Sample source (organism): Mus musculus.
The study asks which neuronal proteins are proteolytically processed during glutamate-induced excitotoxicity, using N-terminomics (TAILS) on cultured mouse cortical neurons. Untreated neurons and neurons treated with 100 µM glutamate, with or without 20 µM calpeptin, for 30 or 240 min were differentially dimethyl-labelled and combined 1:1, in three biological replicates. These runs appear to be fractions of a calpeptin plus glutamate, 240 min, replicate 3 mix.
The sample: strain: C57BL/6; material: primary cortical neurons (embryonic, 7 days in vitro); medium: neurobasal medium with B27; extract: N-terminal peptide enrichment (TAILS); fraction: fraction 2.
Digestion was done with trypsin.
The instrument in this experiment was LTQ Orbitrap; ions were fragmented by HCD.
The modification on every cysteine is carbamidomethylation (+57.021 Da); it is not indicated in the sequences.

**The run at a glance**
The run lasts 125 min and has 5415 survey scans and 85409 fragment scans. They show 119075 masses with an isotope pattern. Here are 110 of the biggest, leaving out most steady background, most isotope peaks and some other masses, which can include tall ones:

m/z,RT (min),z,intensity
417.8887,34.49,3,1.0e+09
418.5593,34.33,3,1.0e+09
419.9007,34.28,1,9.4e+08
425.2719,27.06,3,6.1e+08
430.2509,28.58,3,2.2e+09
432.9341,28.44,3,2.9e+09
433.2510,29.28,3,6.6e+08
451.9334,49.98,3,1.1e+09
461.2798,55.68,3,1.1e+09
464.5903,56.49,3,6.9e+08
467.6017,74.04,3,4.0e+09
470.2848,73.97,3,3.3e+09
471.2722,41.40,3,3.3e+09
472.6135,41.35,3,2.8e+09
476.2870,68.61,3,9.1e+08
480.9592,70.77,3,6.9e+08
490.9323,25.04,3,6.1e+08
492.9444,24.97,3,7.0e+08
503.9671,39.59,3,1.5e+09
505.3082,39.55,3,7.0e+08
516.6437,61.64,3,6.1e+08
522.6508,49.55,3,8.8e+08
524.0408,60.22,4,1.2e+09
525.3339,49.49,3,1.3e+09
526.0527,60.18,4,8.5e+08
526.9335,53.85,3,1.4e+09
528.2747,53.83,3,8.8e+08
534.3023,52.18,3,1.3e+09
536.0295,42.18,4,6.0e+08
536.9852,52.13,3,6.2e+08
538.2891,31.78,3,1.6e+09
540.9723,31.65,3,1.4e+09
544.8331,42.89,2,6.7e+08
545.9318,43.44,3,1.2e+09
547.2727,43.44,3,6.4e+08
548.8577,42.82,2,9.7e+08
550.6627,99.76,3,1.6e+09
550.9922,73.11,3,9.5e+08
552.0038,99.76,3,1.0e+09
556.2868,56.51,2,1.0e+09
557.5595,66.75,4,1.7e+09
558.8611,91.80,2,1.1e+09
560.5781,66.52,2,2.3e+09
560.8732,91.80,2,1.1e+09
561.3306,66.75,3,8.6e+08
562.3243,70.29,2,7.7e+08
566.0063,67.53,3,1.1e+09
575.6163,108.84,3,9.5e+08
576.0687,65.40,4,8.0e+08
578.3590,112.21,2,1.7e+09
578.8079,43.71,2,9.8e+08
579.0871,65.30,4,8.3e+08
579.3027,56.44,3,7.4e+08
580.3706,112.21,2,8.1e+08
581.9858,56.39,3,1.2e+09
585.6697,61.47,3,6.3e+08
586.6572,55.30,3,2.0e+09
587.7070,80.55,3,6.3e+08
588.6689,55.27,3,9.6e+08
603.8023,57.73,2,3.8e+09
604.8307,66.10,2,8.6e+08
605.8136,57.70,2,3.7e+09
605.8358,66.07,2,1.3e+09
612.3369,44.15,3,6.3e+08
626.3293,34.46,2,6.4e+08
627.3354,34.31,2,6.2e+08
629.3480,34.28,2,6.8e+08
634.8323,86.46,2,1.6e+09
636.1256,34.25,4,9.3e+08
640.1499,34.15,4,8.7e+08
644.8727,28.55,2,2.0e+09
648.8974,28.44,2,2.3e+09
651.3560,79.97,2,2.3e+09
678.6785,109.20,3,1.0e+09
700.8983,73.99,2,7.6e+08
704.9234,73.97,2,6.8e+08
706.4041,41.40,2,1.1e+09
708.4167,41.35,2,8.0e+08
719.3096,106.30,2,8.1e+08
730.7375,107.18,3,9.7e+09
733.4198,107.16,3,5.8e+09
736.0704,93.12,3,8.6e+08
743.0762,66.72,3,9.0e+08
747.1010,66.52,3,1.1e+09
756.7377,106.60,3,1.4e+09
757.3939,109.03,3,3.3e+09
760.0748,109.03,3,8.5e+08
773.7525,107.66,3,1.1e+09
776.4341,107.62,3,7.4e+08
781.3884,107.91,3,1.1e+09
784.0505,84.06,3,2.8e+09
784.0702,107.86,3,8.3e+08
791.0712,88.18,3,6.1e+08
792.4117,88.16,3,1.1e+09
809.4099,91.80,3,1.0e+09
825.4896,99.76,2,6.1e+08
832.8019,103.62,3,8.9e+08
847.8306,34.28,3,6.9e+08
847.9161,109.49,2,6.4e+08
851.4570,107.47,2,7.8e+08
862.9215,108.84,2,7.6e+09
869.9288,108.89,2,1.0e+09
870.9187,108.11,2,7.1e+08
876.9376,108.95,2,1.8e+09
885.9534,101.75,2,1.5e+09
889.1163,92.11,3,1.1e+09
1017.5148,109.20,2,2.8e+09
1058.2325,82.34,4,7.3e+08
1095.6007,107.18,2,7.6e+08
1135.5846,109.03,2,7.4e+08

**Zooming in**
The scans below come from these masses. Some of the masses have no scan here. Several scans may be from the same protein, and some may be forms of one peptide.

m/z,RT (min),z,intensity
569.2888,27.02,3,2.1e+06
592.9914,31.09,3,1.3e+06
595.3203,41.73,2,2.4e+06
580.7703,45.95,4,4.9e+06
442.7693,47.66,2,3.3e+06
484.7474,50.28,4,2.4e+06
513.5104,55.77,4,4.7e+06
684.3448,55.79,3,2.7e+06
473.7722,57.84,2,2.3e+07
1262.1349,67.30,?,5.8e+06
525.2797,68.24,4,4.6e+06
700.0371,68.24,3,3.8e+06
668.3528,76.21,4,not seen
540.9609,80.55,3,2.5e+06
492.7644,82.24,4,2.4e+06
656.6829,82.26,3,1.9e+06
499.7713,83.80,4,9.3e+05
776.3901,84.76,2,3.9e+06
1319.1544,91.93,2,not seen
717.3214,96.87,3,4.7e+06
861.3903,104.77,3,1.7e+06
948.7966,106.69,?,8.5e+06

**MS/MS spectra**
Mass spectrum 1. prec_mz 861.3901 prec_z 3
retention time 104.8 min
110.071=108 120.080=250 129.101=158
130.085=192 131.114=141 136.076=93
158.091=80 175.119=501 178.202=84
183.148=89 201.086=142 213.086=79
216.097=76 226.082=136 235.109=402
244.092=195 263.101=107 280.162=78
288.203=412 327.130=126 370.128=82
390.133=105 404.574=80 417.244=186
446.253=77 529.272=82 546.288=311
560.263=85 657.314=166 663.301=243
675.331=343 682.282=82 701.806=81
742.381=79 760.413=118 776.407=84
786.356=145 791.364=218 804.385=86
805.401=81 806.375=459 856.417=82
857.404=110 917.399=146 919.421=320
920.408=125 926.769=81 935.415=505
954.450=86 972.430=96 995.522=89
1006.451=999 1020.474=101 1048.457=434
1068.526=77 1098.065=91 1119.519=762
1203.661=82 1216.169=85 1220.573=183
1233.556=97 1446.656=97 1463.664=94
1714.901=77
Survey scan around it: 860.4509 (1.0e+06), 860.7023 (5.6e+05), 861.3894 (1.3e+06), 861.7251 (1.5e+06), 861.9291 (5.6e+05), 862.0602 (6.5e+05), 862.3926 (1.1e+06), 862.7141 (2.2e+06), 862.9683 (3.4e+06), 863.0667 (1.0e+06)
Interpreted peaks: 175.119 (y1), 288.203 (y2), 417.244 (y3), 546.288 (y4), 675.331 (y5), 806.375 (y6), 935.415 (y7), 1006.451 (y8), 1119.519 (y9), 560.263 (y9^2), 1220.573 (y10), 1463.664 (y12), 263.101 (b2), 663.301 (b5), 791.364 (b6), 919.421 (b7), 1048.457 (b8), 1233.556 (b10), 158.091 (y1-NH3), 529.272 (y4-NH3), 657.314 (y5-H2O), 917.399 (y7-H2O), 1446.656 (y12-NH3), 235.109 (a2), 201.086 (int EA), 216.097 (int NE-CO), 226.082 (int NE-H2O), 244.092 (int NE), 390.133 (int EME), 120.080 (imm. F)
Candidate sequences: {"DFDEK[Dimethyl]QQEANETLAEMEEELR": "fairly confident, 85%", "something else": "doubtful, 15%"}

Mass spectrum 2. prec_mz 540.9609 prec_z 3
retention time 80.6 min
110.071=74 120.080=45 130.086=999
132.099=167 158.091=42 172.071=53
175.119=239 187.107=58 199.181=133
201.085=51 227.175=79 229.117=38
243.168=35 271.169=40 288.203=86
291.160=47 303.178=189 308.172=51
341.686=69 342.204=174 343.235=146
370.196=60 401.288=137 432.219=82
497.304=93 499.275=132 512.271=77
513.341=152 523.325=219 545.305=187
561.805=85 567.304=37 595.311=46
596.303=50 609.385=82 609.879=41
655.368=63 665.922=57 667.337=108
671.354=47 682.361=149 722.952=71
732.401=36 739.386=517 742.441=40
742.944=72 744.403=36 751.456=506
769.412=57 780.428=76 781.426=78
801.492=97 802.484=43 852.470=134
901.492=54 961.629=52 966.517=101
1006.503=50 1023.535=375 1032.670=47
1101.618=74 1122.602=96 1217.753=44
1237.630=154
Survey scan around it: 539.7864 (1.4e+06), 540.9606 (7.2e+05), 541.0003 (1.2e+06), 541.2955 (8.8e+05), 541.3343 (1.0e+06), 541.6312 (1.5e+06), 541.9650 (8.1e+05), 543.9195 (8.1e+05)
Interpreted peaks: 175.119 (y1), 303.178 (y2), 432.219 (y3), 545.305 (y4), 682.361 (y5), 341.686 (y5^2), 739.386 (y6), 370.196 (y6^2), 852.470 (y7), 966.517 (y8), 1023.535 (y9), 512.271 (y9^2), 1122.602 (y10), 561.805 (y10^2), 1237.630 (y11), 732.401 (y13^2), 271.169 (b2), 499.275 (b4), 655.368 (b6), 769.412 (b7), 158.091 (y1-NH3), 1006.503 (y9-NH3), 130.086 (a1), 243.168 (a2), 172.071 (int GN), 199.181 (int LL-CO), 227.175 (int LL), 229.117 (int LD), 308.172 (int IGH), 342.204 (int LLD), 110.071 (imm. H)
Candidate sequences: {"[Dimethyl]-ELLDVGNIGHLEQR": "fairly confident, 90%"}

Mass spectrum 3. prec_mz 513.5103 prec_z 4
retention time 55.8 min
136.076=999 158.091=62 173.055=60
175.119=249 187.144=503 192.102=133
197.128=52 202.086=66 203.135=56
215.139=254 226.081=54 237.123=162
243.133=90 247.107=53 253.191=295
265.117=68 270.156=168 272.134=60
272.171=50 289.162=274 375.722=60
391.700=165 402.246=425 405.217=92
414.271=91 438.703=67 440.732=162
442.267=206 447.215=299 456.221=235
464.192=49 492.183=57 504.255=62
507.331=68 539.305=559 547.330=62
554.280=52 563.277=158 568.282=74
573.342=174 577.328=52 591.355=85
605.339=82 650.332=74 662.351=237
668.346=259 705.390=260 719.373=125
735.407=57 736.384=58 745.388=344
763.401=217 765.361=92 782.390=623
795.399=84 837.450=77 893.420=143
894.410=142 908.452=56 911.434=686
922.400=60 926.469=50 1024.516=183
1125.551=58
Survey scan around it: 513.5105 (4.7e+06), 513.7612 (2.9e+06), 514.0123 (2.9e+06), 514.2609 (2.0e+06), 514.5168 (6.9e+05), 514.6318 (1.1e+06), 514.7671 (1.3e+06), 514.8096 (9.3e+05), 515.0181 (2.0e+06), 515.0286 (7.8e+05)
Interpreted peaks: 175.119 (y1), 289.162 (y2), 402.246 (y3), 539.305 (y4), 270.156 (y4^2), 668.346 (y5), 782.390 (y6), 391.700 (y6^2), 911.434 (y7), 456.221 (y7^2), 1024.516 (y8), 173.055 (b2), 442.267 (b4), 662.351 (b6), 763.401 (b7), 926.469 (b8), 158.091 (y1-NH3), 272.134 (y2-NH3), 650.332 (y5-H2O), 765.361 (y6-NH3), 893.420 (y7-H2O), 894.410 (y7-NH3), 447.215 (y7-H2O^2), 554.280 (y9-H2O^2), 745.388 (b7-H2O), 908.452 (b8-H2O), 414.271 (a4), 735.407 (a7), 187.144 (int TL-CO), 197.128 (int TL-H2O), 215.139 (int TL), 237.123 (int TY-CO), 243.133 (int LE), 247.107 (int TY-H2O), 265.117 (int TY), 136.076 (imm. Y)
Candidate sequences: {"GDLK[Dimethyl]YGTYTLENEHLNR": "fairly confident, 85%", "something else": "doubtful, 15%"}

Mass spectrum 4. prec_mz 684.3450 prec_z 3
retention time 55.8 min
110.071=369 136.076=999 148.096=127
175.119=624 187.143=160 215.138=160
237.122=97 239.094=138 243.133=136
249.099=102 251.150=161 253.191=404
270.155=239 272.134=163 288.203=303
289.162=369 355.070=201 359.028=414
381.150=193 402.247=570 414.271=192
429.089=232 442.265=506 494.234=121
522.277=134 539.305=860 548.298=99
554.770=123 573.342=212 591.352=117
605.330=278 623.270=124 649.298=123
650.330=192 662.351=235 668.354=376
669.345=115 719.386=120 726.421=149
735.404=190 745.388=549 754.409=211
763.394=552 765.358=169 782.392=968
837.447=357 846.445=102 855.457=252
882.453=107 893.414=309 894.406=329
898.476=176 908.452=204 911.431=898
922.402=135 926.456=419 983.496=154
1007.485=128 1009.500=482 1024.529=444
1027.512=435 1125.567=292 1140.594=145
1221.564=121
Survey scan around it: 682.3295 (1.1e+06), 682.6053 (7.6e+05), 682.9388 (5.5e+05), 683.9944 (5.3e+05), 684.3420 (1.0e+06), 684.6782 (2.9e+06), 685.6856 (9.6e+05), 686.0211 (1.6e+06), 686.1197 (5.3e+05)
The same neutral mass as scan 3, in a different charge state and at about the same time. Shared peaks include that scan's y2, y3, y4, y4^2, y5, y6, y7 and y8.
Interpreted peaks: 175.119 (y1), 289.162 (y2), 402.247 (y3), 539.305 (y4), 270.155 (y4^2), 668.354 (y5), 782.392 (y6), 911.431 (y7), 1024.529 (y8), 1125.567 (y9), 442.265 (b4), 605.330 (b5), 662.351 (b6), 763.394 (b7), 926.456 (b8), 1027.512 (b9), 1140.594 (b10), 272.134 (y2-NH3), 522.277 (y4-NH3), 650.330 (y5-H2O), 765.358 (y6-NH3), 893.414 (y7-H2O), 894.406 (y7-NH3), 1007.485 (y8-NH3), 554.770 (y9-NH3^2), 745.388 (b7-H2O), 908.452 (b8-H2O), 1009.500 (b9-H2O), 414.271 (a4), 735.404 (a7), 187.143 (int TL-CO), 215.138 (int TL), 243.133 (int LE), 251.150 (int HL), 381.150 (int NEH), 494.234 (int NEHL), 110.071 (imm. H), 136.076 (imm. Y)
Candidate sequences: {"GDLK[Dimethyl]YGTYTLENEHLNR": "leaning, 80%", "something else": "doubtful, 20%"}

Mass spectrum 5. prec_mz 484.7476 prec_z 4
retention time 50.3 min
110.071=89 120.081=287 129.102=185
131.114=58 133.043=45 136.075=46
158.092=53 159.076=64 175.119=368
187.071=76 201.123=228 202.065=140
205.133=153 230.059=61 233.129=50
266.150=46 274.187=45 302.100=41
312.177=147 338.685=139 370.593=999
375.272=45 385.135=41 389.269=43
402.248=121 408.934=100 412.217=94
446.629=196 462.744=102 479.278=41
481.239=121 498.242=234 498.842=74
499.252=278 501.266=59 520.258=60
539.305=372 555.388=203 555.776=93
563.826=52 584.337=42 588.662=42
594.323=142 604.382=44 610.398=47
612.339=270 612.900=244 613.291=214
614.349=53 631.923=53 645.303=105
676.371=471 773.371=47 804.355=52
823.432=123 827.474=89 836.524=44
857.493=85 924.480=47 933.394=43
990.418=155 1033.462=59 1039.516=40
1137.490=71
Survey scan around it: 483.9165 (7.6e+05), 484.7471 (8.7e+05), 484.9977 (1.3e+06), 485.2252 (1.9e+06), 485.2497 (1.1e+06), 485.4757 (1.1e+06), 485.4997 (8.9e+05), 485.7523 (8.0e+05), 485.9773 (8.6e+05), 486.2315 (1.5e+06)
Interpreted peaks: 175.119 (y1), 274.187 (y2), 402.248 (y3), 539.305 (y4), 676.371 (y5), 338.685 (y5^2), 823.432 (y6), 924.480 (y7), 462.744 (y7^2), 1039.516 (y8), 520.258 (y8^2), 555.776 (y9^2), 613.291 (y10^2), 412.217 (b4), 499.252 (b5), 612.339 (b6), 158.092 (y1-NH3), 481.239 (b5-H2O), 594.323 (b6-H2O), 129.102 (a1), 584.337 (a6), 159.076 (int GT), 187.071 (int DA), 201.123 (int SL), 302.100 (int DAD), 110.071 (imm. H), 120.081 (imm. F)
Candidate sequences: {"[Dimethyl]-QPGTSLVDADTFHHQVR": "fairly confident, 90%"}

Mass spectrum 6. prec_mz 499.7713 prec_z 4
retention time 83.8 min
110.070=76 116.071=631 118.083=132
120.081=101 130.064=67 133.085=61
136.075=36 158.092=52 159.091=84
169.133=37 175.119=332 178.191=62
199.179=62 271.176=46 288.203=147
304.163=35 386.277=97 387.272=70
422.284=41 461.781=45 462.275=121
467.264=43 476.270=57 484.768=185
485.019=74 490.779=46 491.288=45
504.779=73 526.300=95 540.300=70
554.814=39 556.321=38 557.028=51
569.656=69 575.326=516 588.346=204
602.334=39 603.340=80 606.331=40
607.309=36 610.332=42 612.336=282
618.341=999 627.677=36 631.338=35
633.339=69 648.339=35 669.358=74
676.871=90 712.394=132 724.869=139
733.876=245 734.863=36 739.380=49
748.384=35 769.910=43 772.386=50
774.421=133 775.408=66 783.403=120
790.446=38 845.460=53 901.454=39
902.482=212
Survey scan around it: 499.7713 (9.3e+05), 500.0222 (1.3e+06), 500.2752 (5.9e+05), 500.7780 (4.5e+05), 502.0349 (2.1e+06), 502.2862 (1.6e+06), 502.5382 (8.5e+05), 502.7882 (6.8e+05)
Interpreted peaks: 175.119 (y1), 288.203 (y2), 387.272 (y3), 588.346 (y5), 774.421 (y6), 845.460 (y7), 902.482 (y8), 603.340 (y10^2), 676.871 (y11^2), 712.394 (y12^2), 790.446 (y13^2), 556.321 (y14^3), 575.326 (y15^3), 618.341 (y16^3), 748.384 (b13^2), 158.092 (y1-NH3), 271.176 (y2-NH3), 739.380 (b13-H2O^2), 116.071 (a1), 120.081 (imm. F), 159.091 (imm. W)
Candidate sequences: {"[Dimethyl]-DEGSK[Dimethyl]AFFK[Dimethyl]GAWSNVLR": "fairly confident, 90%"}

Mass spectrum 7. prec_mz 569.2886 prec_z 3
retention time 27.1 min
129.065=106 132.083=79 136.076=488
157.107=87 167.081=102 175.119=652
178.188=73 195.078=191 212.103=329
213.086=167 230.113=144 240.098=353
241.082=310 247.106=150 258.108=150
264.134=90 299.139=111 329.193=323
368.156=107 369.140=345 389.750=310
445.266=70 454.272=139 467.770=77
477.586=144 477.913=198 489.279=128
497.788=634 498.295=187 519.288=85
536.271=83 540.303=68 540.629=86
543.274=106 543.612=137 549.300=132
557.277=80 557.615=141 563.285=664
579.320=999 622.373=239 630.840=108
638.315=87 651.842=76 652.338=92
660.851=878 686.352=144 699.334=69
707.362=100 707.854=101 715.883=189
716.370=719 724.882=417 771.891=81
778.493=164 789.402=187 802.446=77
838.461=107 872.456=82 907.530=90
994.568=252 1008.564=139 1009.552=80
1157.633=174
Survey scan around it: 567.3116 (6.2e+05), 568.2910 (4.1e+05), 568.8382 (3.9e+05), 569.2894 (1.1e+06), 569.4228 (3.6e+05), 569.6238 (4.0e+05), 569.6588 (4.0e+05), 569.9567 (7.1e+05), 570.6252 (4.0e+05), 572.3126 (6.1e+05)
Interpreted peaks: 175.119 (y1), 622.373 (y4), 778.493 (y5), 389.750 (y5^2), 907.530 (y6), 454.272 (y6^2), 994.568 (y7), 497.788 (y7^2), 1157.633 (y8), 579.320 (y8^2), 660.851 (y9^2), 724.882 (y10^2), 789.402 (y11^2), 258.108 (b2), 157.107 (y1-H2O), 445.266 (y6-H2O^2), 489.279 (y7-NH3^2), 651.842 (y9-H2O^2), 652.338 (y9-NH3^2), 716.370 (y10-NH3^2), 240.098 (b2-H2O), 241.082 (b2-NH3), 368.156 (b3-H2O), 369.140 (b3-NH3), 230.113 (a2), 563.285 (parent-H2O^3), 536.271 (int YSEK[Dimethyl]), 136.076 (imm. Y)
Candidate sequences: {"QEQYYSEK[Dimethyl]YQK[Dimethyl]R": "fairly confident, 90%"}

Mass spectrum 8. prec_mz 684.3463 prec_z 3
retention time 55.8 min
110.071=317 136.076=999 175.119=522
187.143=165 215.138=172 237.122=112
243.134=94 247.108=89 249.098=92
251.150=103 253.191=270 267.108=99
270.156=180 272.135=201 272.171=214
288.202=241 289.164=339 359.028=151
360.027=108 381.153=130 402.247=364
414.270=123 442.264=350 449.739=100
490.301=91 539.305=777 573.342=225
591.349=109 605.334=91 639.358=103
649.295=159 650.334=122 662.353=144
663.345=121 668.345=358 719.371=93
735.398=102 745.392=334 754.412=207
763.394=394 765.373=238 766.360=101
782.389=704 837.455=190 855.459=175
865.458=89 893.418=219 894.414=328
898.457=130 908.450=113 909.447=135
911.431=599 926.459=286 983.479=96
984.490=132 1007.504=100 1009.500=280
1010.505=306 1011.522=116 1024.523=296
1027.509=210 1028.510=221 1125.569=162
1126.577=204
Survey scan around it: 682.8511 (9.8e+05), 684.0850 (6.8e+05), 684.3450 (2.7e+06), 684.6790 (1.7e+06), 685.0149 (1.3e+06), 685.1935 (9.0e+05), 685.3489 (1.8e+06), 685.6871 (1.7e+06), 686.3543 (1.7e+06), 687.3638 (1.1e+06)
Same neutral mass as scan 3, in a different charge state and at about the same time. The peaks in common include scan 3's y2, y3, y4, y4^2, y5, y6, y7 and y8.
Interpreted peaks: 175.119 (y1), 289.164 (y2), 402.247 (y3), 539.305 (y4), 270.156 (y4^2), 668.345 (y5), 782.389 (y6), 911.431 (y7), 1024.523 (y8), 1125.569 (y9), 442.264 (b4), 605.334 (b5), 662.353 (b6), 763.394 (b7), 926.459 (b8), 1027.509 (b9), 272.135 (y2-NH3), 650.334 (y5-H2O), 765.373 (y6-NH3), 893.418 (y7-H2O), 894.414 (y7-NH3), 1007.504 (y8-NH3), 745.392 (b7-H2O), 908.450 (b8-H2O), 909.447 (b8-NH3), 1009.500 (b9-H2O), 414.270 (a4), 735.398 (a7), 187.143 (int TL-CO), 215.138 (int TL), 243.134 (int LE), 249.098 (int EH-H2O), 251.150 (int HL), 267.108 (int EH), 381.153 (int NEH), 490.301 (int LK[Dimethyl]YG), 110.071 (imm. H), 136.076 (imm. Y), 1010.505 (b9-H2O iso1), 1028.510 (b9 iso1), 1126.577 (y9 iso1)
Candidate sequences: {"GDLK[Dimethyl]YGTYTLENEHLNR": "leaning, 80%", "something else": "doubtful, 20%"}

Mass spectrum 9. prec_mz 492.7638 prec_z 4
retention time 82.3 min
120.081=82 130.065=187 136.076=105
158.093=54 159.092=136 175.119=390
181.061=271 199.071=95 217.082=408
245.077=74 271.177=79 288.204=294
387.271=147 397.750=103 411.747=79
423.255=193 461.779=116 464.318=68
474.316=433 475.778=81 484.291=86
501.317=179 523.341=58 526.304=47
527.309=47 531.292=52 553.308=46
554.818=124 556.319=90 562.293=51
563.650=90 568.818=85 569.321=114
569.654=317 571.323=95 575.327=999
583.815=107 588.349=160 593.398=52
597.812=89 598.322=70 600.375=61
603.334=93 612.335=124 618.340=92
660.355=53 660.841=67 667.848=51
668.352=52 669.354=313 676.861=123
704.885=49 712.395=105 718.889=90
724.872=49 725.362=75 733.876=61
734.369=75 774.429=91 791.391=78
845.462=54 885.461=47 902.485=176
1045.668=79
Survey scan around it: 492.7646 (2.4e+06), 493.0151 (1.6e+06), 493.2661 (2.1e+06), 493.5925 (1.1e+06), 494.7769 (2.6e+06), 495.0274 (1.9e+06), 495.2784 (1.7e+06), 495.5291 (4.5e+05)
Compared with scan 6, this peptide measures about 28.03 Da lighter. Recurring here: that scan's y5, y6, y7, y8, y12^2, y14^3, y15^3 and y16^3. Moved by the same mass, divided by the ion's charge: scan 6's b13^2 to 734.369.
Interpreted peaks: 175.119 (y1), 288.204 (y2), 387.271 (y3), 501.317 (y4), 588.349 (y5), 774.429 (y6), 845.462 (y7), 902.485 (y8), 712.395 (y12^2), 527.309 (y13^3), 556.319 (y14^3), 575.327 (y15^3), 618.340 (y16^3), 245.077 (b2), 562.293 (b10^2), 597.812 (b11^2), 734.369 (b13^2), 791.391 (b14^2), 158.093 (y1-NH3), 271.177 (y2-NH3), 484.291 (y4-NH3), 571.323 (y5-NH3), 885.461 (y8-NH3), 725.362 (b13-H2O^2), 217.082 (a2), 120.081 (imm. F), 159.092 (imm. W)
Candidate sequences: {"DEGSK[Dimethyl]AFFK[Dimethyl]GAWSNVLR": "fairly confident, 85%", "something else": "doubtful, 15%"}

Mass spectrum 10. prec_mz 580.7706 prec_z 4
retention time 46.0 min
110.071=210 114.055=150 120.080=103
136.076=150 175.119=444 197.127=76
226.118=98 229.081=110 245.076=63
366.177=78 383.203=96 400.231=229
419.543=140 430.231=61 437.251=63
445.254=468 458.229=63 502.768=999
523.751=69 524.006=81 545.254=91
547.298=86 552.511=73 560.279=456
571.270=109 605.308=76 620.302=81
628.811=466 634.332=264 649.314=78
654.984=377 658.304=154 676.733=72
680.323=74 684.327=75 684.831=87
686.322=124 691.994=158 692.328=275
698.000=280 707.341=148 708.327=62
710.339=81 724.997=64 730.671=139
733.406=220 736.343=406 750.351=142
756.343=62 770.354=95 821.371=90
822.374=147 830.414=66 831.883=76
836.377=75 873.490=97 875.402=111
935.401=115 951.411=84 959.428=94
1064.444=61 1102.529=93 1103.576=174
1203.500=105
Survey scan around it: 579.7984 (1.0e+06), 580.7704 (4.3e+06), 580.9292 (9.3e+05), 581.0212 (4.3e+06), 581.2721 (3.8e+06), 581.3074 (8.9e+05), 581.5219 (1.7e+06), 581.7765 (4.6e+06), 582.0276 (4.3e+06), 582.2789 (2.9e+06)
Interpreted peaks: 175.119 (y1), 400.231 (y3), 547.298 (y4), 634.332 (y5), 733.406 (y6), 445.254 (y7^2), 502.768 (y8^2), 560.279 (y9^2), 628.811 (y10^2), 419.543 (y10^3), 750.351 (y12^2), 831.883 (y13^2), 875.402 (y14^2), 571.270 (b5), 658.304 (b6), 821.371 (b7), 935.401 (b8), 1064.444 (b9), 383.203 (y3-NH3), 1102.529 (y9-NH3), 620.302 (y10-NH3^2), 684.327 (y11-H2O^2), 226.118 (int PQ), 245.076 (int DE), 110.071 (imm. H), 120.080 (imm. F), 136.076 (imm. Y), 684.831 (y11-H2O^2 iso1)
Candidate sequences: {"ADEGK[Butyryl]SYNEHDDRVSFPQR": "tentative, 55%", "something else": "tentative, 45%"}

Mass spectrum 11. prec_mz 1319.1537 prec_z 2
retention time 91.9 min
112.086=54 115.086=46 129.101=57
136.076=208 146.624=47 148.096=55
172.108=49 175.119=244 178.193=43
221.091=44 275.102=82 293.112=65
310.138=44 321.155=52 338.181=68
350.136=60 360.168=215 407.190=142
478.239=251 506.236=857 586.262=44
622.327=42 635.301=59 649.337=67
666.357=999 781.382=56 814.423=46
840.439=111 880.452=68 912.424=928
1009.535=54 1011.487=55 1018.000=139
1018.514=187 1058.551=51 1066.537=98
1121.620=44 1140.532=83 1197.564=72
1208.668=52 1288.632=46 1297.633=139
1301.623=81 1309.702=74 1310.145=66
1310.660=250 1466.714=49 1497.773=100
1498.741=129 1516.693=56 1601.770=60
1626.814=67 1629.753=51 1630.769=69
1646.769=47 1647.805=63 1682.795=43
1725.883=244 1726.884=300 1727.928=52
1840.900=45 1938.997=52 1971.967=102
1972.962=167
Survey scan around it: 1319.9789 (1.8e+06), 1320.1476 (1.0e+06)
Interpreted peaks: 175.119 (y1), 338.181 (y2), 666.357 (y5), 781.382 (y6), 880.452 (y7), 1121.620 (y9), 1208.668 (y10), 1309.702 (y11), 1497.773 (y13), 1626.814 (y14), 1725.883 (y15), 1840.900 (y16), 1018.000 (y18^2), 1066.537 (y19^2), 293.112 (b2), 350.136 (b3), 506.236 (b4), 912.424 (b8), 1011.487 (b9), 1140.532 (b10), 1197.564 (b11), 1516.693 (b14), 1629.753 (b15), 1971.967 (b18), 321.155 (y2-NH3), 649.337 (y5-NH3), 275.102 (b2-H2O), 586.262 (b5-NH3), 478.239 (a4), 1601.770 (a15), 1310.145 (parent-H2O^2), 1310.660 (parent-NH3^2), 221.091 (int YG), 310.138 (int PPD), 407.190 (int PPPD), 635.301 (int PPPDVE), 112.086 (imm. R-NH3), 136.076 (imm. Y), 1630.769 (b15 iso1), 1726.884 (y15 iso1), 1972.962 (b18 iso1)
Candidate sequences: {"[Acetyl]-SYGRPPPDVEGMTSLKVDNLTYR": "confident, 99%"}

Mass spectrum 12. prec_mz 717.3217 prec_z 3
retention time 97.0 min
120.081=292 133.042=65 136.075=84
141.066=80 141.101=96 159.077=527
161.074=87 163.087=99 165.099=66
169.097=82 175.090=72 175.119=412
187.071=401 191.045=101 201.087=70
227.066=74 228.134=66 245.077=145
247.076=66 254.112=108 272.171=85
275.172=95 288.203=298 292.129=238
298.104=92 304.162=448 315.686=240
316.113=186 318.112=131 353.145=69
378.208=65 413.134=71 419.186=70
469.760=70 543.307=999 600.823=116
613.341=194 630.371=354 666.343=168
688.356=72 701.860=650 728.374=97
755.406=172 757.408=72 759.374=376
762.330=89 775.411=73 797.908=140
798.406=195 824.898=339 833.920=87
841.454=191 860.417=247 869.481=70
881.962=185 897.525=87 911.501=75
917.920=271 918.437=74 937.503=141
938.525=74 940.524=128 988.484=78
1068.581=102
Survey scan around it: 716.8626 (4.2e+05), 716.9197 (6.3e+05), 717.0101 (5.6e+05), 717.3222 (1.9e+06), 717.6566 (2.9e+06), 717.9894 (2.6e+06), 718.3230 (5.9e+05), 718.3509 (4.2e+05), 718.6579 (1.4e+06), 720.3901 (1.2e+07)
Interpreted peaks: 175.119 (y1), 288.203 (y2), 630.371 (y5), 315.686 (y5^2), 543.307 (y10^2), 600.823 (y11^2), 666.343 (y12^2), 701.860 (y13^2), 759.374 (y14^2), 824.898 (y15^2), 860.417 (y16^2), 917.920 (y17^2), 187.071 (b2), 316.113 (b3), 613.341 (y5-NH3), 728.374 (y6-NH3), 841.454 (y7-NH3), 940.524 (y8-NH3), 1068.581 (y10-NH3), 298.104 (b3-H2O), 413.134 (b4-H2O), 159.077 (a2), 201.087 (int AE), 227.066 (int ED-H2O), 228.134 (int GAV), 245.077 (int ED), 247.076 (int MD), 318.112 (int DAM)
Candidate sequences: {"DAEDAMDAMDGAVLDGRELR": "confident, 99%"}

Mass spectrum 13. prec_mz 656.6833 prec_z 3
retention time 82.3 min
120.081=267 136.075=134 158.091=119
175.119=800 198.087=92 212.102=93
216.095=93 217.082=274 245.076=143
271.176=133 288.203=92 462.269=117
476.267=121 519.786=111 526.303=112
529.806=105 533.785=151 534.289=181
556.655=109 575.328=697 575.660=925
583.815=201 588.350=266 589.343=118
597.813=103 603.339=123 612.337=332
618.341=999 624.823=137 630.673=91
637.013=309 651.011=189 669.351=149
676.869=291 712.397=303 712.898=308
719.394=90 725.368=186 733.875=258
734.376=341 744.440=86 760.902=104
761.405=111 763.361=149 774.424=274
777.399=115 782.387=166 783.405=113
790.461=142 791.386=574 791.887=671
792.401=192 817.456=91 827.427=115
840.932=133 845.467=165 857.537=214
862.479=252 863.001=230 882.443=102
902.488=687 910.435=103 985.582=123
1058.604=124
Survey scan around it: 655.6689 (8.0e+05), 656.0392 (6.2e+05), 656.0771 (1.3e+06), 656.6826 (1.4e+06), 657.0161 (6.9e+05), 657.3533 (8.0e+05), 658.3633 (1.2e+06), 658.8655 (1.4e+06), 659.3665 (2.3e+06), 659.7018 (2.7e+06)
Same neutral mass as scan 9, at another charge and at about the same time. Shared peaks include that scan's y2, y5, y6, y7, y8, y12^2, y15^3 and y16^3.
Interpreted peaks: 175.119 (y1), 288.203 (y2), 588.350 (y5), 774.424 (y6), 845.467 (y7), 902.488 (y8), 1058.604 (y9), 529.806 (y9^2), 603.339 (y10^2), 676.869 (y11^2), 712.397 (y12^2), 790.461 (y13^2), 862.479 (y15^2), 575.328 (y15^3), 618.341 (y16^3), 245.076 (b2), 763.361 (b7), 910.435 (b8), 533.785 (b9^2), 597.813 (b11^2), 734.376 (b13^2), 791.386 (b14^2), 840.932 (b15^2), 158.091 (y1-NH3), 271.176 (y2-NH3), 725.368 (b13-H2O^2), 782.387 (b14-H2O^2), 217.082 (a2), 651.011 (parent-NH3^3), 462.269 (int SK[Dimethyl]AF), 120.081 (imm. F), 534.289 (b9^2 iso1), 575.660 (y15^3 iso1), 712.898 (y12^2 iso1), 791.887 (b14^2 iso1)
Candidate sequences: {"DEGSK[Dimethyl]AFFK[Dimethyl]GAWSNVLR": "fairly confident, 90%"}

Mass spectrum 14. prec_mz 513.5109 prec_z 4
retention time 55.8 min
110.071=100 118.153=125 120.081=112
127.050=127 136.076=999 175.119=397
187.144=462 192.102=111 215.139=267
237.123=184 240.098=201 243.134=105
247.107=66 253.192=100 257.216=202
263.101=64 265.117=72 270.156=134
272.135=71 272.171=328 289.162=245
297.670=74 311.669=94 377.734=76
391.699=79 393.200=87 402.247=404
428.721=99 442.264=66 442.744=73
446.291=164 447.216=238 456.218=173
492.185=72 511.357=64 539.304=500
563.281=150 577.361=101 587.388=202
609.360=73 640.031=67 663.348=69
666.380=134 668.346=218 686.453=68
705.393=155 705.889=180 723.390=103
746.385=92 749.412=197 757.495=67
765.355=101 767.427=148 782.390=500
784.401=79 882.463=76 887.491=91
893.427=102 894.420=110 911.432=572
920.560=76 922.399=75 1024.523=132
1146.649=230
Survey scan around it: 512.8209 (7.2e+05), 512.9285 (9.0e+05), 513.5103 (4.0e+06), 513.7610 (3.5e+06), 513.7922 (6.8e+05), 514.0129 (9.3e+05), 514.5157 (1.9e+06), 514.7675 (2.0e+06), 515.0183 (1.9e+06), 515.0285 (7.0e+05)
Same precursor as scan 3 and at about the same time. Recurring here: scan 3's y4, y4^2, y5, y6, y6^2, y7, y7^2 and y8.
Interpreted peaks: 175.119 (y1), 289.162 (y2), 402.247 (y3), 539.304 (y4), 270.156 (y4^2), 668.346 (y5), 782.390 (y6), 391.699 (y6^2), 911.432 (y7), 456.218 (y7^2), 1024.523 (y8), 563.281 (y9^2), 442.264 (b4), 272.135 (y2-NH3), 893.427 (y7-H2O), 447.216 (y7-H2O^2), 187.144 (int TL-CO), 215.139 (int TL), 237.123 (int TY-CO), 243.134 (int LE), 247.107 (int TY-H2O), 265.117 (int TY), 110.071 (imm. H), 136.076 (imm. Y)
Candidate sequences: {"GDLK[Dimethyl]YGTYTLENEHLNR": "leaning, 80%", "something else": "doubtful, 20%"}

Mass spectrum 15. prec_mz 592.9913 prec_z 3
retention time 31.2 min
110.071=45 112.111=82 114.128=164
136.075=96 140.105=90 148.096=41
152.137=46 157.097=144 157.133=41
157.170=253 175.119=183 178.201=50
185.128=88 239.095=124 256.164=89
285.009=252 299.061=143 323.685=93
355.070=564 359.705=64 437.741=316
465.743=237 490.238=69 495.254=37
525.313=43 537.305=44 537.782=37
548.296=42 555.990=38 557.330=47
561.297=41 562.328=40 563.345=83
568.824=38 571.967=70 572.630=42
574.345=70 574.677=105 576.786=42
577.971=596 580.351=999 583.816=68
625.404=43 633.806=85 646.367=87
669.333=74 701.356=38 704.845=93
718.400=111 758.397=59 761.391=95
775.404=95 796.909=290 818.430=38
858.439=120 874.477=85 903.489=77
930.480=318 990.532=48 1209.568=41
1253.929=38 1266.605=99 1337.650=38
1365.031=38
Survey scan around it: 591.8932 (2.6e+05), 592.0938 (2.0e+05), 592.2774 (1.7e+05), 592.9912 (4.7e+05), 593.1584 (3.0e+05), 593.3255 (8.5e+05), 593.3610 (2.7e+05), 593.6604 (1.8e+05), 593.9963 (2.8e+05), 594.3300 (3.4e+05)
Interpreted peaks: 175.119 (y1), 490.238 (y4), 646.367 (y5), 323.685 (y5^2), 775.404 (y6), 874.477 (y7), 437.741 (y7^2), 495.254 (y8^2), 576.786 (y9^2), 1209.568 (y10), 1266.605 (y11), 633.806 (y11^2), 1337.650 (y12), 669.333 (y12^2), 704.845 (y13^2), 761.391 (y14^2), 796.909 (y15^2), 625.404 (b7), 903.489 (b9), 157.170 (a1), 256.164 (int ALA), 136.075 (imm. Y)
Candidate sequences: {"[Dimethyl]-K[Dimethyl]ALAAGGYDVEK[Dimethyl]NNSR": "fairly confident, 90%"}

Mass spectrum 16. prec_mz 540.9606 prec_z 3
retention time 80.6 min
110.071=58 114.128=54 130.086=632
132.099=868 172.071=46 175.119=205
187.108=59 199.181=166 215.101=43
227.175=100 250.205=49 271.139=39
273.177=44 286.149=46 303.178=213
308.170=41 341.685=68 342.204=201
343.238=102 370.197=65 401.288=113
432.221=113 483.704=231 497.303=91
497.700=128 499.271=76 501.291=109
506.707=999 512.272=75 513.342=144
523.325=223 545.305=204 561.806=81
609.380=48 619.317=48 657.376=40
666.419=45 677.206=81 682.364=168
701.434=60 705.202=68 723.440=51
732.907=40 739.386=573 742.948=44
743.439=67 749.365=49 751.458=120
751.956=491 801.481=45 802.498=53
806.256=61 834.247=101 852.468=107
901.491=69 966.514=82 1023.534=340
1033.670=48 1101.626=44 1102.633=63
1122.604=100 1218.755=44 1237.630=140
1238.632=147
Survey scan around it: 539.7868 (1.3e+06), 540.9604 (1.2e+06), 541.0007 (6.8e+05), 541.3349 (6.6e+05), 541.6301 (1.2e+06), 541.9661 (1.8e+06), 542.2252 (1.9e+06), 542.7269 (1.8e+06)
Same precursor as scan 2 and at about the same time. Recurring here: scan 2's y6^2, y7, y8, y9, y9^2, y10, y10^2 and y11.
Interpreted peaks: 175.119 (y1), 303.178 (y2), 432.221 (y3), 545.305 (y4), 682.364 (y5), 341.685 (y5^2), 739.386 (y6), 370.197 (y6^2), 852.468 (y7), 966.514 (y8), 1023.534 (y9), 512.272 (y9^2), 1122.604 (y10), 561.806 (y10^2), 1237.630 (y11), 619.317 (y11^2), 286.149 (y2-NH3), 130.086 (a1), 271.139 (int VGN), 308.170 (int IGH), 342.204 (int LLD), 110.071 (imm. H), 1238.632 (y11 iso1)
Candidate sequences: {"[Dimethyl]-ELLDVGNIGHLEQR": "fairly confident, 90%"}

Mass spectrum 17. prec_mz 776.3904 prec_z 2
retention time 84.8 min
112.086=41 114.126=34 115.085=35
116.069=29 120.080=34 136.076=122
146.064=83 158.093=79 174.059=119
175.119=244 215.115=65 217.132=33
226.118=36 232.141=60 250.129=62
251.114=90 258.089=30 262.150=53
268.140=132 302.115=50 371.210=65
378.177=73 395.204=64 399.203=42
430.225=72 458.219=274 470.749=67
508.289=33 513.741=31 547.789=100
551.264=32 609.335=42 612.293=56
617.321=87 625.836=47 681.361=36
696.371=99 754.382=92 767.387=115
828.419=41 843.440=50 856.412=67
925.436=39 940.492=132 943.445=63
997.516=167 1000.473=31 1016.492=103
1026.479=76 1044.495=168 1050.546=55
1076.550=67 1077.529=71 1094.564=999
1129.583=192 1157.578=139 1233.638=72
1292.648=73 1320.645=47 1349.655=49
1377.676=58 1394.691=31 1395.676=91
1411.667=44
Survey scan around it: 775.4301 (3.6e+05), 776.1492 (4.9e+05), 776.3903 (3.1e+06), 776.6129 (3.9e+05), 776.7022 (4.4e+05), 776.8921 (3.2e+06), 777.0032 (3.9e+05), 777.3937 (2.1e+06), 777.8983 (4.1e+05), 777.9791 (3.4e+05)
Interpreted peaks: 175.119 (y1), 232.141 (y2), 395.204 (y3), 508.289 (y4), 609.335 (y5), 696.371 (y6), 843.440 (y7), 940.492 (y8), 470.749 (y8^2), 997.516 (y9), 1094.564 (y10), 547.789 (y10^2), 625.836 (y11^2), 174.059 (b1), 302.115 (b2), 458.219 (b3), 612.293 (b5), 856.412 (b7), 943.445 (b8), 1044.495 (b9), 1157.578 (b10), 1320.645 (b11), 1377.676 (b12), 158.093 (y1-NH3), 215.115 (y2-NH3), 378.177 (y3-NH3), 1076.550 (y10-H2O), 1077.529 (y10-NH3), 1233.638 (y11-NH3), 617.321 (y11-NH3^2), 925.436 (b8-H2O), 1026.479 (b9-H2O), 513.741 (b9-H2O^2), 146.064 (a1), 430.225 (a3), 828.419 (a7), 1129.583 (a10), 1292.648 (a11), 767.387 (parent-H2O^2), 399.203 (int PGPF), 112.086 (imm. R-NH3), 120.080 (imm. F), 136.076 (imm. Y)
Candidate sequences: {"[Acetyl]-MQRPGPFSTLYGR": "confident, 99%"}

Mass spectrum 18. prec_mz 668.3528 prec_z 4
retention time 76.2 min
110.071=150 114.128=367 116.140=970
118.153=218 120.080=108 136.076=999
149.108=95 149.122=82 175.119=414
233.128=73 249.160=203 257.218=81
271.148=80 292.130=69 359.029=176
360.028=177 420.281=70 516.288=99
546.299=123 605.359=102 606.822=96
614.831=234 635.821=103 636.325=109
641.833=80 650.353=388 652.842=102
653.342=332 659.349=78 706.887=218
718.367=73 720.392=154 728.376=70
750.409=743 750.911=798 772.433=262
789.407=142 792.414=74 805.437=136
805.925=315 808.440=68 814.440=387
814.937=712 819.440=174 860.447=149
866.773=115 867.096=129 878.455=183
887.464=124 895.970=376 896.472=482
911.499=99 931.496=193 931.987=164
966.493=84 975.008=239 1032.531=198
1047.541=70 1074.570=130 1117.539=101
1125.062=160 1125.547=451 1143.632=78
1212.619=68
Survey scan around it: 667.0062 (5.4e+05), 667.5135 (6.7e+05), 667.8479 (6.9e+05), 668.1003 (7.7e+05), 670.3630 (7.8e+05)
Interpreted peaks: 175.119 (y1), 772.433 (y7), 546.299 (y9^2), 614.831 (y10^2), 650.353 (y11^2), 706.887 (y12^2), 750.409 (y13^2), 814.440 (y14^2), 895.970 (y15^2), 931.496 (y16^2), 975.008 (y17^2), 1032.531 (y18^2), 1125.062 (y20^2), 911.499 (y8-NH3), 1074.570 (y9-NH3), 641.833 (y11-NH3^2), 805.437 (y14-H2O^2), 805.925 (y14-NH3^2), 887.464 (y15-NH3^2), 966.493 (y17-NH3^2), 792.414 (b7-NH3), 118.153 (a1), 292.130 (int YQ), 110.071 (imm. H), 136.076 (imm. Y), 750.911 (y13^2 iso1), 814.937 (y14^2 iso1), 896.472 (y15^2 iso1)
Candidate sequences: {"[Dimethyl:2H(4)]-LIYGQDSAYQSIAHYRPISNVSR": "fairly confident, 90%"}

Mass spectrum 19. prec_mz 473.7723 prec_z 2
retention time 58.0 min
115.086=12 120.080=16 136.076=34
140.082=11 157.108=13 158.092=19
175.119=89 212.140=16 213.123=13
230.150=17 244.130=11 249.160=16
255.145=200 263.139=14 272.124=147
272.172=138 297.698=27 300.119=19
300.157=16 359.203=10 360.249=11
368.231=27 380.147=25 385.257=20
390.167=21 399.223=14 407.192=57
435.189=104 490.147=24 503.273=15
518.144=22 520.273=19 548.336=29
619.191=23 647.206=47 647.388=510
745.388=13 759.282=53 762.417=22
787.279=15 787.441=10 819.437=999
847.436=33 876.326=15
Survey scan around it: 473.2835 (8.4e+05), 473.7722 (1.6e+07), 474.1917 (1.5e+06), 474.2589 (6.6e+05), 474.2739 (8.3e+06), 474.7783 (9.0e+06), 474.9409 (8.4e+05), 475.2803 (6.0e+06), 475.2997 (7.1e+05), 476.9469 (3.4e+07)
Interpreted peaks: 175.119 (y1), 272.172 (y2), 385.257 (y3), 647.388 (y5), 762.417 (y6), 819.437 (y7), 300.157 (b3), 399.223 (b4), 157.108 (y1-H2O), 158.092 (y1-NH3), 255.145 (y2-NH3), 368.231 (y3-NH3), 745.388 (y6-NH3), 263.139 (int VY), 272.124 (int GDV), 435.189 (int GDVY), 136.076 (imm. Y)
Candidate sequences: {"[Dimethyl]-VGDVYIPR": "fairly confident, 90%"}

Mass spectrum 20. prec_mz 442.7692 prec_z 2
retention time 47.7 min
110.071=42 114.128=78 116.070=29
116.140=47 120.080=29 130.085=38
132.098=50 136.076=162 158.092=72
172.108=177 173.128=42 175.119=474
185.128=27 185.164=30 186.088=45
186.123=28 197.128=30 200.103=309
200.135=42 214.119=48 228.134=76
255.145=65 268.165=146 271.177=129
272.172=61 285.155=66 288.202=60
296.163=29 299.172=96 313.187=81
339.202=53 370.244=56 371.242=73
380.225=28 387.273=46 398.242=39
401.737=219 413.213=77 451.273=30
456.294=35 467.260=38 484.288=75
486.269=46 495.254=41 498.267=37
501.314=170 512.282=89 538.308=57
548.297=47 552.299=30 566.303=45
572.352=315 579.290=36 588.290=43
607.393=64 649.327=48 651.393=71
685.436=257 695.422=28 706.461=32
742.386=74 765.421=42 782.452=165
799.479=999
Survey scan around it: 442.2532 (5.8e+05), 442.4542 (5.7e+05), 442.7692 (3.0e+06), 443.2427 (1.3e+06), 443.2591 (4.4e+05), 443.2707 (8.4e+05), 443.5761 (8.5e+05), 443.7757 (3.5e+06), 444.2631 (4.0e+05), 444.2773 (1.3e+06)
Interpreted peaks: 175.119 (y1), 288.202 (y2), 387.273 (y3), 501.314 (y4), 572.352 (y5), 685.436 (y6), 799.479 (y7), 200.103 (b2), 313.187 (b3), 498.267 (b5), 158.092 (y1-NH3), 271.177 (y2-NH3), 370.244 (y3-NH3), 484.288 (y4-NH3), 782.452 (y7-NH3), 296.163 (b3-NH3), 172.108 (a2), 185.128 (int LA), 186.088 (int AN), 186.123 (int NV-CO), 214.119 (int NV), 228.134 (int NL), 285.155 (int ANV), 299.172 (int NLA), 398.242 (int LANV), 413.213 (int NLAN)
Candidate sequences: {"[Dimethyl]-GNLANVIR": "fairly confident, 90%"}

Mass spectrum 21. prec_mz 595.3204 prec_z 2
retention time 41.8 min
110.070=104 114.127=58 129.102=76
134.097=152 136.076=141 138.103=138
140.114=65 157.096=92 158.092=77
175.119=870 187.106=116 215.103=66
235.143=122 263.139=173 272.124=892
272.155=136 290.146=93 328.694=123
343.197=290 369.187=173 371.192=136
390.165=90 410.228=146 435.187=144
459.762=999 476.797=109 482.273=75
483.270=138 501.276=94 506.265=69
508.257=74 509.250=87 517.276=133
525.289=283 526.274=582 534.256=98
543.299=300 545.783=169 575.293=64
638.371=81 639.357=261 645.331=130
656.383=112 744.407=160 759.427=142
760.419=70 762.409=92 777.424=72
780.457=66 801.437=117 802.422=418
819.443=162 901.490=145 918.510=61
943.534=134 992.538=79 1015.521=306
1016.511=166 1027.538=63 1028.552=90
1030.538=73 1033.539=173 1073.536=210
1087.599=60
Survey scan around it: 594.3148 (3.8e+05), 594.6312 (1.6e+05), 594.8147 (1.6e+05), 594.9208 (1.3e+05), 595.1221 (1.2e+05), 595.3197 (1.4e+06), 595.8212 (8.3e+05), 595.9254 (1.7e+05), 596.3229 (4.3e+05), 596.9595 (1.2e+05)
Interpreted peaks: 175.119 (y1), 290.146 (y2), 543.299 (y4), 656.383 (y5), 328.694 (y5^2), 819.443 (y6), 410.228 (y6^2), 918.510 (y7), 459.762 (y7^2), 1033.539 (y8), 517.276 (y8^2), 545.783 (y9^2), 157.096 (b2), 272.124 (b3), 371.192 (b4), 534.256 (b5), 1015.521 (b9), 508.257 (b9^2), 158.092 (y1-NH3), 525.289 (y4-H2O), 526.274 (y4-NH3), 638.371 (y5-H2O), 639.357 (y5-NH3), 801.437 (y6-H2O), 802.422 (y6-NH3), 901.490 (y7-NH3), 1016.511 (y8-NH3), 1073.536 (y9-NH3), 129.102 (a2), 343.197 (a4), 187.106 (int DV-CO), 215.103 (int DV), 235.143 (int VY-CO), 263.139 (int VY), 369.187 (int PRD), 435.187 (int GDVY), 482.273 (int IPRD), 136.076 (imm. Y)
Candidate sequences: {"VGDVYIPRDR": "confident, 99%"}

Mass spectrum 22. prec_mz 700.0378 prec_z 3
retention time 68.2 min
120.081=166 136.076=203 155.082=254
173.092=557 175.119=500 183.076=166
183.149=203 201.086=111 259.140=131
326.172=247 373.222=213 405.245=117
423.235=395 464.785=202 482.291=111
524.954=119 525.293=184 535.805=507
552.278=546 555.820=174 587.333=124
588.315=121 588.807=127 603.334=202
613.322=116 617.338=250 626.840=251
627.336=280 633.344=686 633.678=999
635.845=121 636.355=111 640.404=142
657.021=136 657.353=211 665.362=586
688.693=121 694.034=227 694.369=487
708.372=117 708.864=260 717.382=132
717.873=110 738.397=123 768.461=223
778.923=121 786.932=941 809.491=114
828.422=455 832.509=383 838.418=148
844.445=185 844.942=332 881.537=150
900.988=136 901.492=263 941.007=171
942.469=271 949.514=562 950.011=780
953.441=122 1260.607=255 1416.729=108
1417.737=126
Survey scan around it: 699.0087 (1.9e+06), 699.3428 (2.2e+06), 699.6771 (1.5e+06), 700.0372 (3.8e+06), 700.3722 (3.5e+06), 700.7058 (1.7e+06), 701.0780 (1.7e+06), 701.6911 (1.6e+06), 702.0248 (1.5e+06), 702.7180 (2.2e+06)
Interpreted peaks: 175.119 (y1), 423.235 (y3), 552.278 (y4), 665.362 (y5), 828.422 (y6), 942.469 (y7), 1260.607 (y10), 1416.729 (y11), 708.864 (y11^2), 786.932 (y12^2), 844.445 (y13^2), 900.988 (y14^2), 949.514 (y15^2), 633.344 (y15^3), 657.021 (y16^3), 201.086 (b2), 635.845 (b11^2), 717.382 (b12^2), 259.140 (y2-NH3), 941.007 (y15-NH3^2), 183.076 (b2-H2O), 626.840 (b11-H2O^2), 627.336 (b11-NH3^2), 708.372 (b12-H2O^2), 173.092 (a2), 694.034 (parent-H2O^3), 694.369 (parent-NH3^3), 326.172 (int PID), 120.081 (imm. F), 136.076 (imm. Y), 633.678 (y15^3 iso1), 657.353 (y16^3 iso1), 844.942 (y13^2 iso1), 901.492 (y14^2 iso1), 950.011 (y15^2 iso1), 1417.737 (y11 iso1)
Candidate sequences: {"EAPIDK[Dimethyl]K[Dimethyl]GNFNYIEFTR": "fairly confident, 90%"}

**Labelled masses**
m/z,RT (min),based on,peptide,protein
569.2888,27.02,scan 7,QEQYYSEK[Dimethyl]YQK[Dimethyl]R,Plcb1
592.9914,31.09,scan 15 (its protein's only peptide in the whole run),[Dimethyl]-K[Dimethyl]ALAAGGYDVEK[Dimethyl]NNSR,H1-5 (rests on one peptide)
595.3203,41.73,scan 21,VGDVYIPRDR,Srsf2
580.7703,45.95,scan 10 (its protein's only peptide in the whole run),ADEGK[Butyryl]SYNEHDDRVSFPQR (uncertain),"Nxf1, if the peptide is right (rests on one peptide)"
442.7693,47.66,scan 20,[Dimethyl]-GNLANVIR,Slc25a5 (or a close relative)
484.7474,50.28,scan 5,[Dimethyl]-QPGTSLVDADTFHHQVR,Emd
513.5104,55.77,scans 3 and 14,GDLK[Dimethyl]YGTYTLENEHLNR,Vti1b
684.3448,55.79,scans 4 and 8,GDLK[Dimethyl]YGTYTLENEHLNR (uncertain),"Vti1b, if the peptide is right"
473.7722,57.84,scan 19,[Dimethyl]-VGDVYIPR,Srsf2
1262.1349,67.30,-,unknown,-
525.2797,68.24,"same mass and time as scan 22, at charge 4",EAPIDK[Dimethyl]K[Dimethyl]GNFNYIEFTR,Myl12b
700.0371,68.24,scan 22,EAPIDK[Dimethyl]K[Dimethyl]GNFNYIEFTR,Myl12b
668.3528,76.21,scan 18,[Dimethyl:2H(4)]-LIYGQDSAYQSIAHYRPISNVSR,Emd
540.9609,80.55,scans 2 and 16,[Dimethyl]-ELLDVGNIGHLEQR,Plcb1
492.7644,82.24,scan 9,DEGSK[Dimethyl]AFFK[Dimethyl]GAWSNVLR,Slc25a5
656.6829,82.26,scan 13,DEGSK[Dimethyl]AFFK[Dimethyl]GAWSNVLR,Slc25a5
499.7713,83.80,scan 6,[Dimethyl]-DEGSK[Dimethyl]AFFK[Dimethyl]GAWSNVLR,Slc25a5
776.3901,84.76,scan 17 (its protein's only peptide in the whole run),[Acetyl]-MQRPGPFSTLYGR,Rpia (rests on one peptide)
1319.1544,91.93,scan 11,[Acetyl]-SYGRPPPDVEGMTSLKVDNLTYR,Srsf2
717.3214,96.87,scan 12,DAEDAMDAMDGAVLDGRELR,Srsf2
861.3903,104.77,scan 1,DFDEK[Dimethyl]QQEANETLAEMEEELR,Vti1b
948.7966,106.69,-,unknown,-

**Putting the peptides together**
- Scans 1 and 3: 2 peptides of Vesicle transport through interaction with t-SNAREs homolog 1B (Vti1b, Q91XH6). These scans cover residues 47-67 and 108-124 of its 232 residues. Scans 4, 8 and 14 may belong here too.
- Scans 2, 7 and 16: 2 peptides of 1-phosphatidylinositol 4,5-bisphosphate phosphodiesterase beta-1 (Plcb1, Q9Z1B3). These scans cover residues 88-101 and 1021-1032 of its 1216 residues.
- Scans 5 and 18: 2 peptides of Emerin (Emd, O08579). These scans cover residues 120-136 and 153-175 of its 259 residues.
- Scans 6, 9, 13 and 20: 2 peptides of ADP/ATP translocase 2 (Slc25a5, P51881). These scans cover residues 73-80 and 264-280 of its 298 residues. 1 of the peptides could also come from a close relative.
- Scans 11, 12, 19 and 21: 4 peptides of Serine/arginine-rich splicing factor 2 (Srsf2, Q62093). These scans cover residues 2-24, 40-49 and 67-86 of its 221 residues.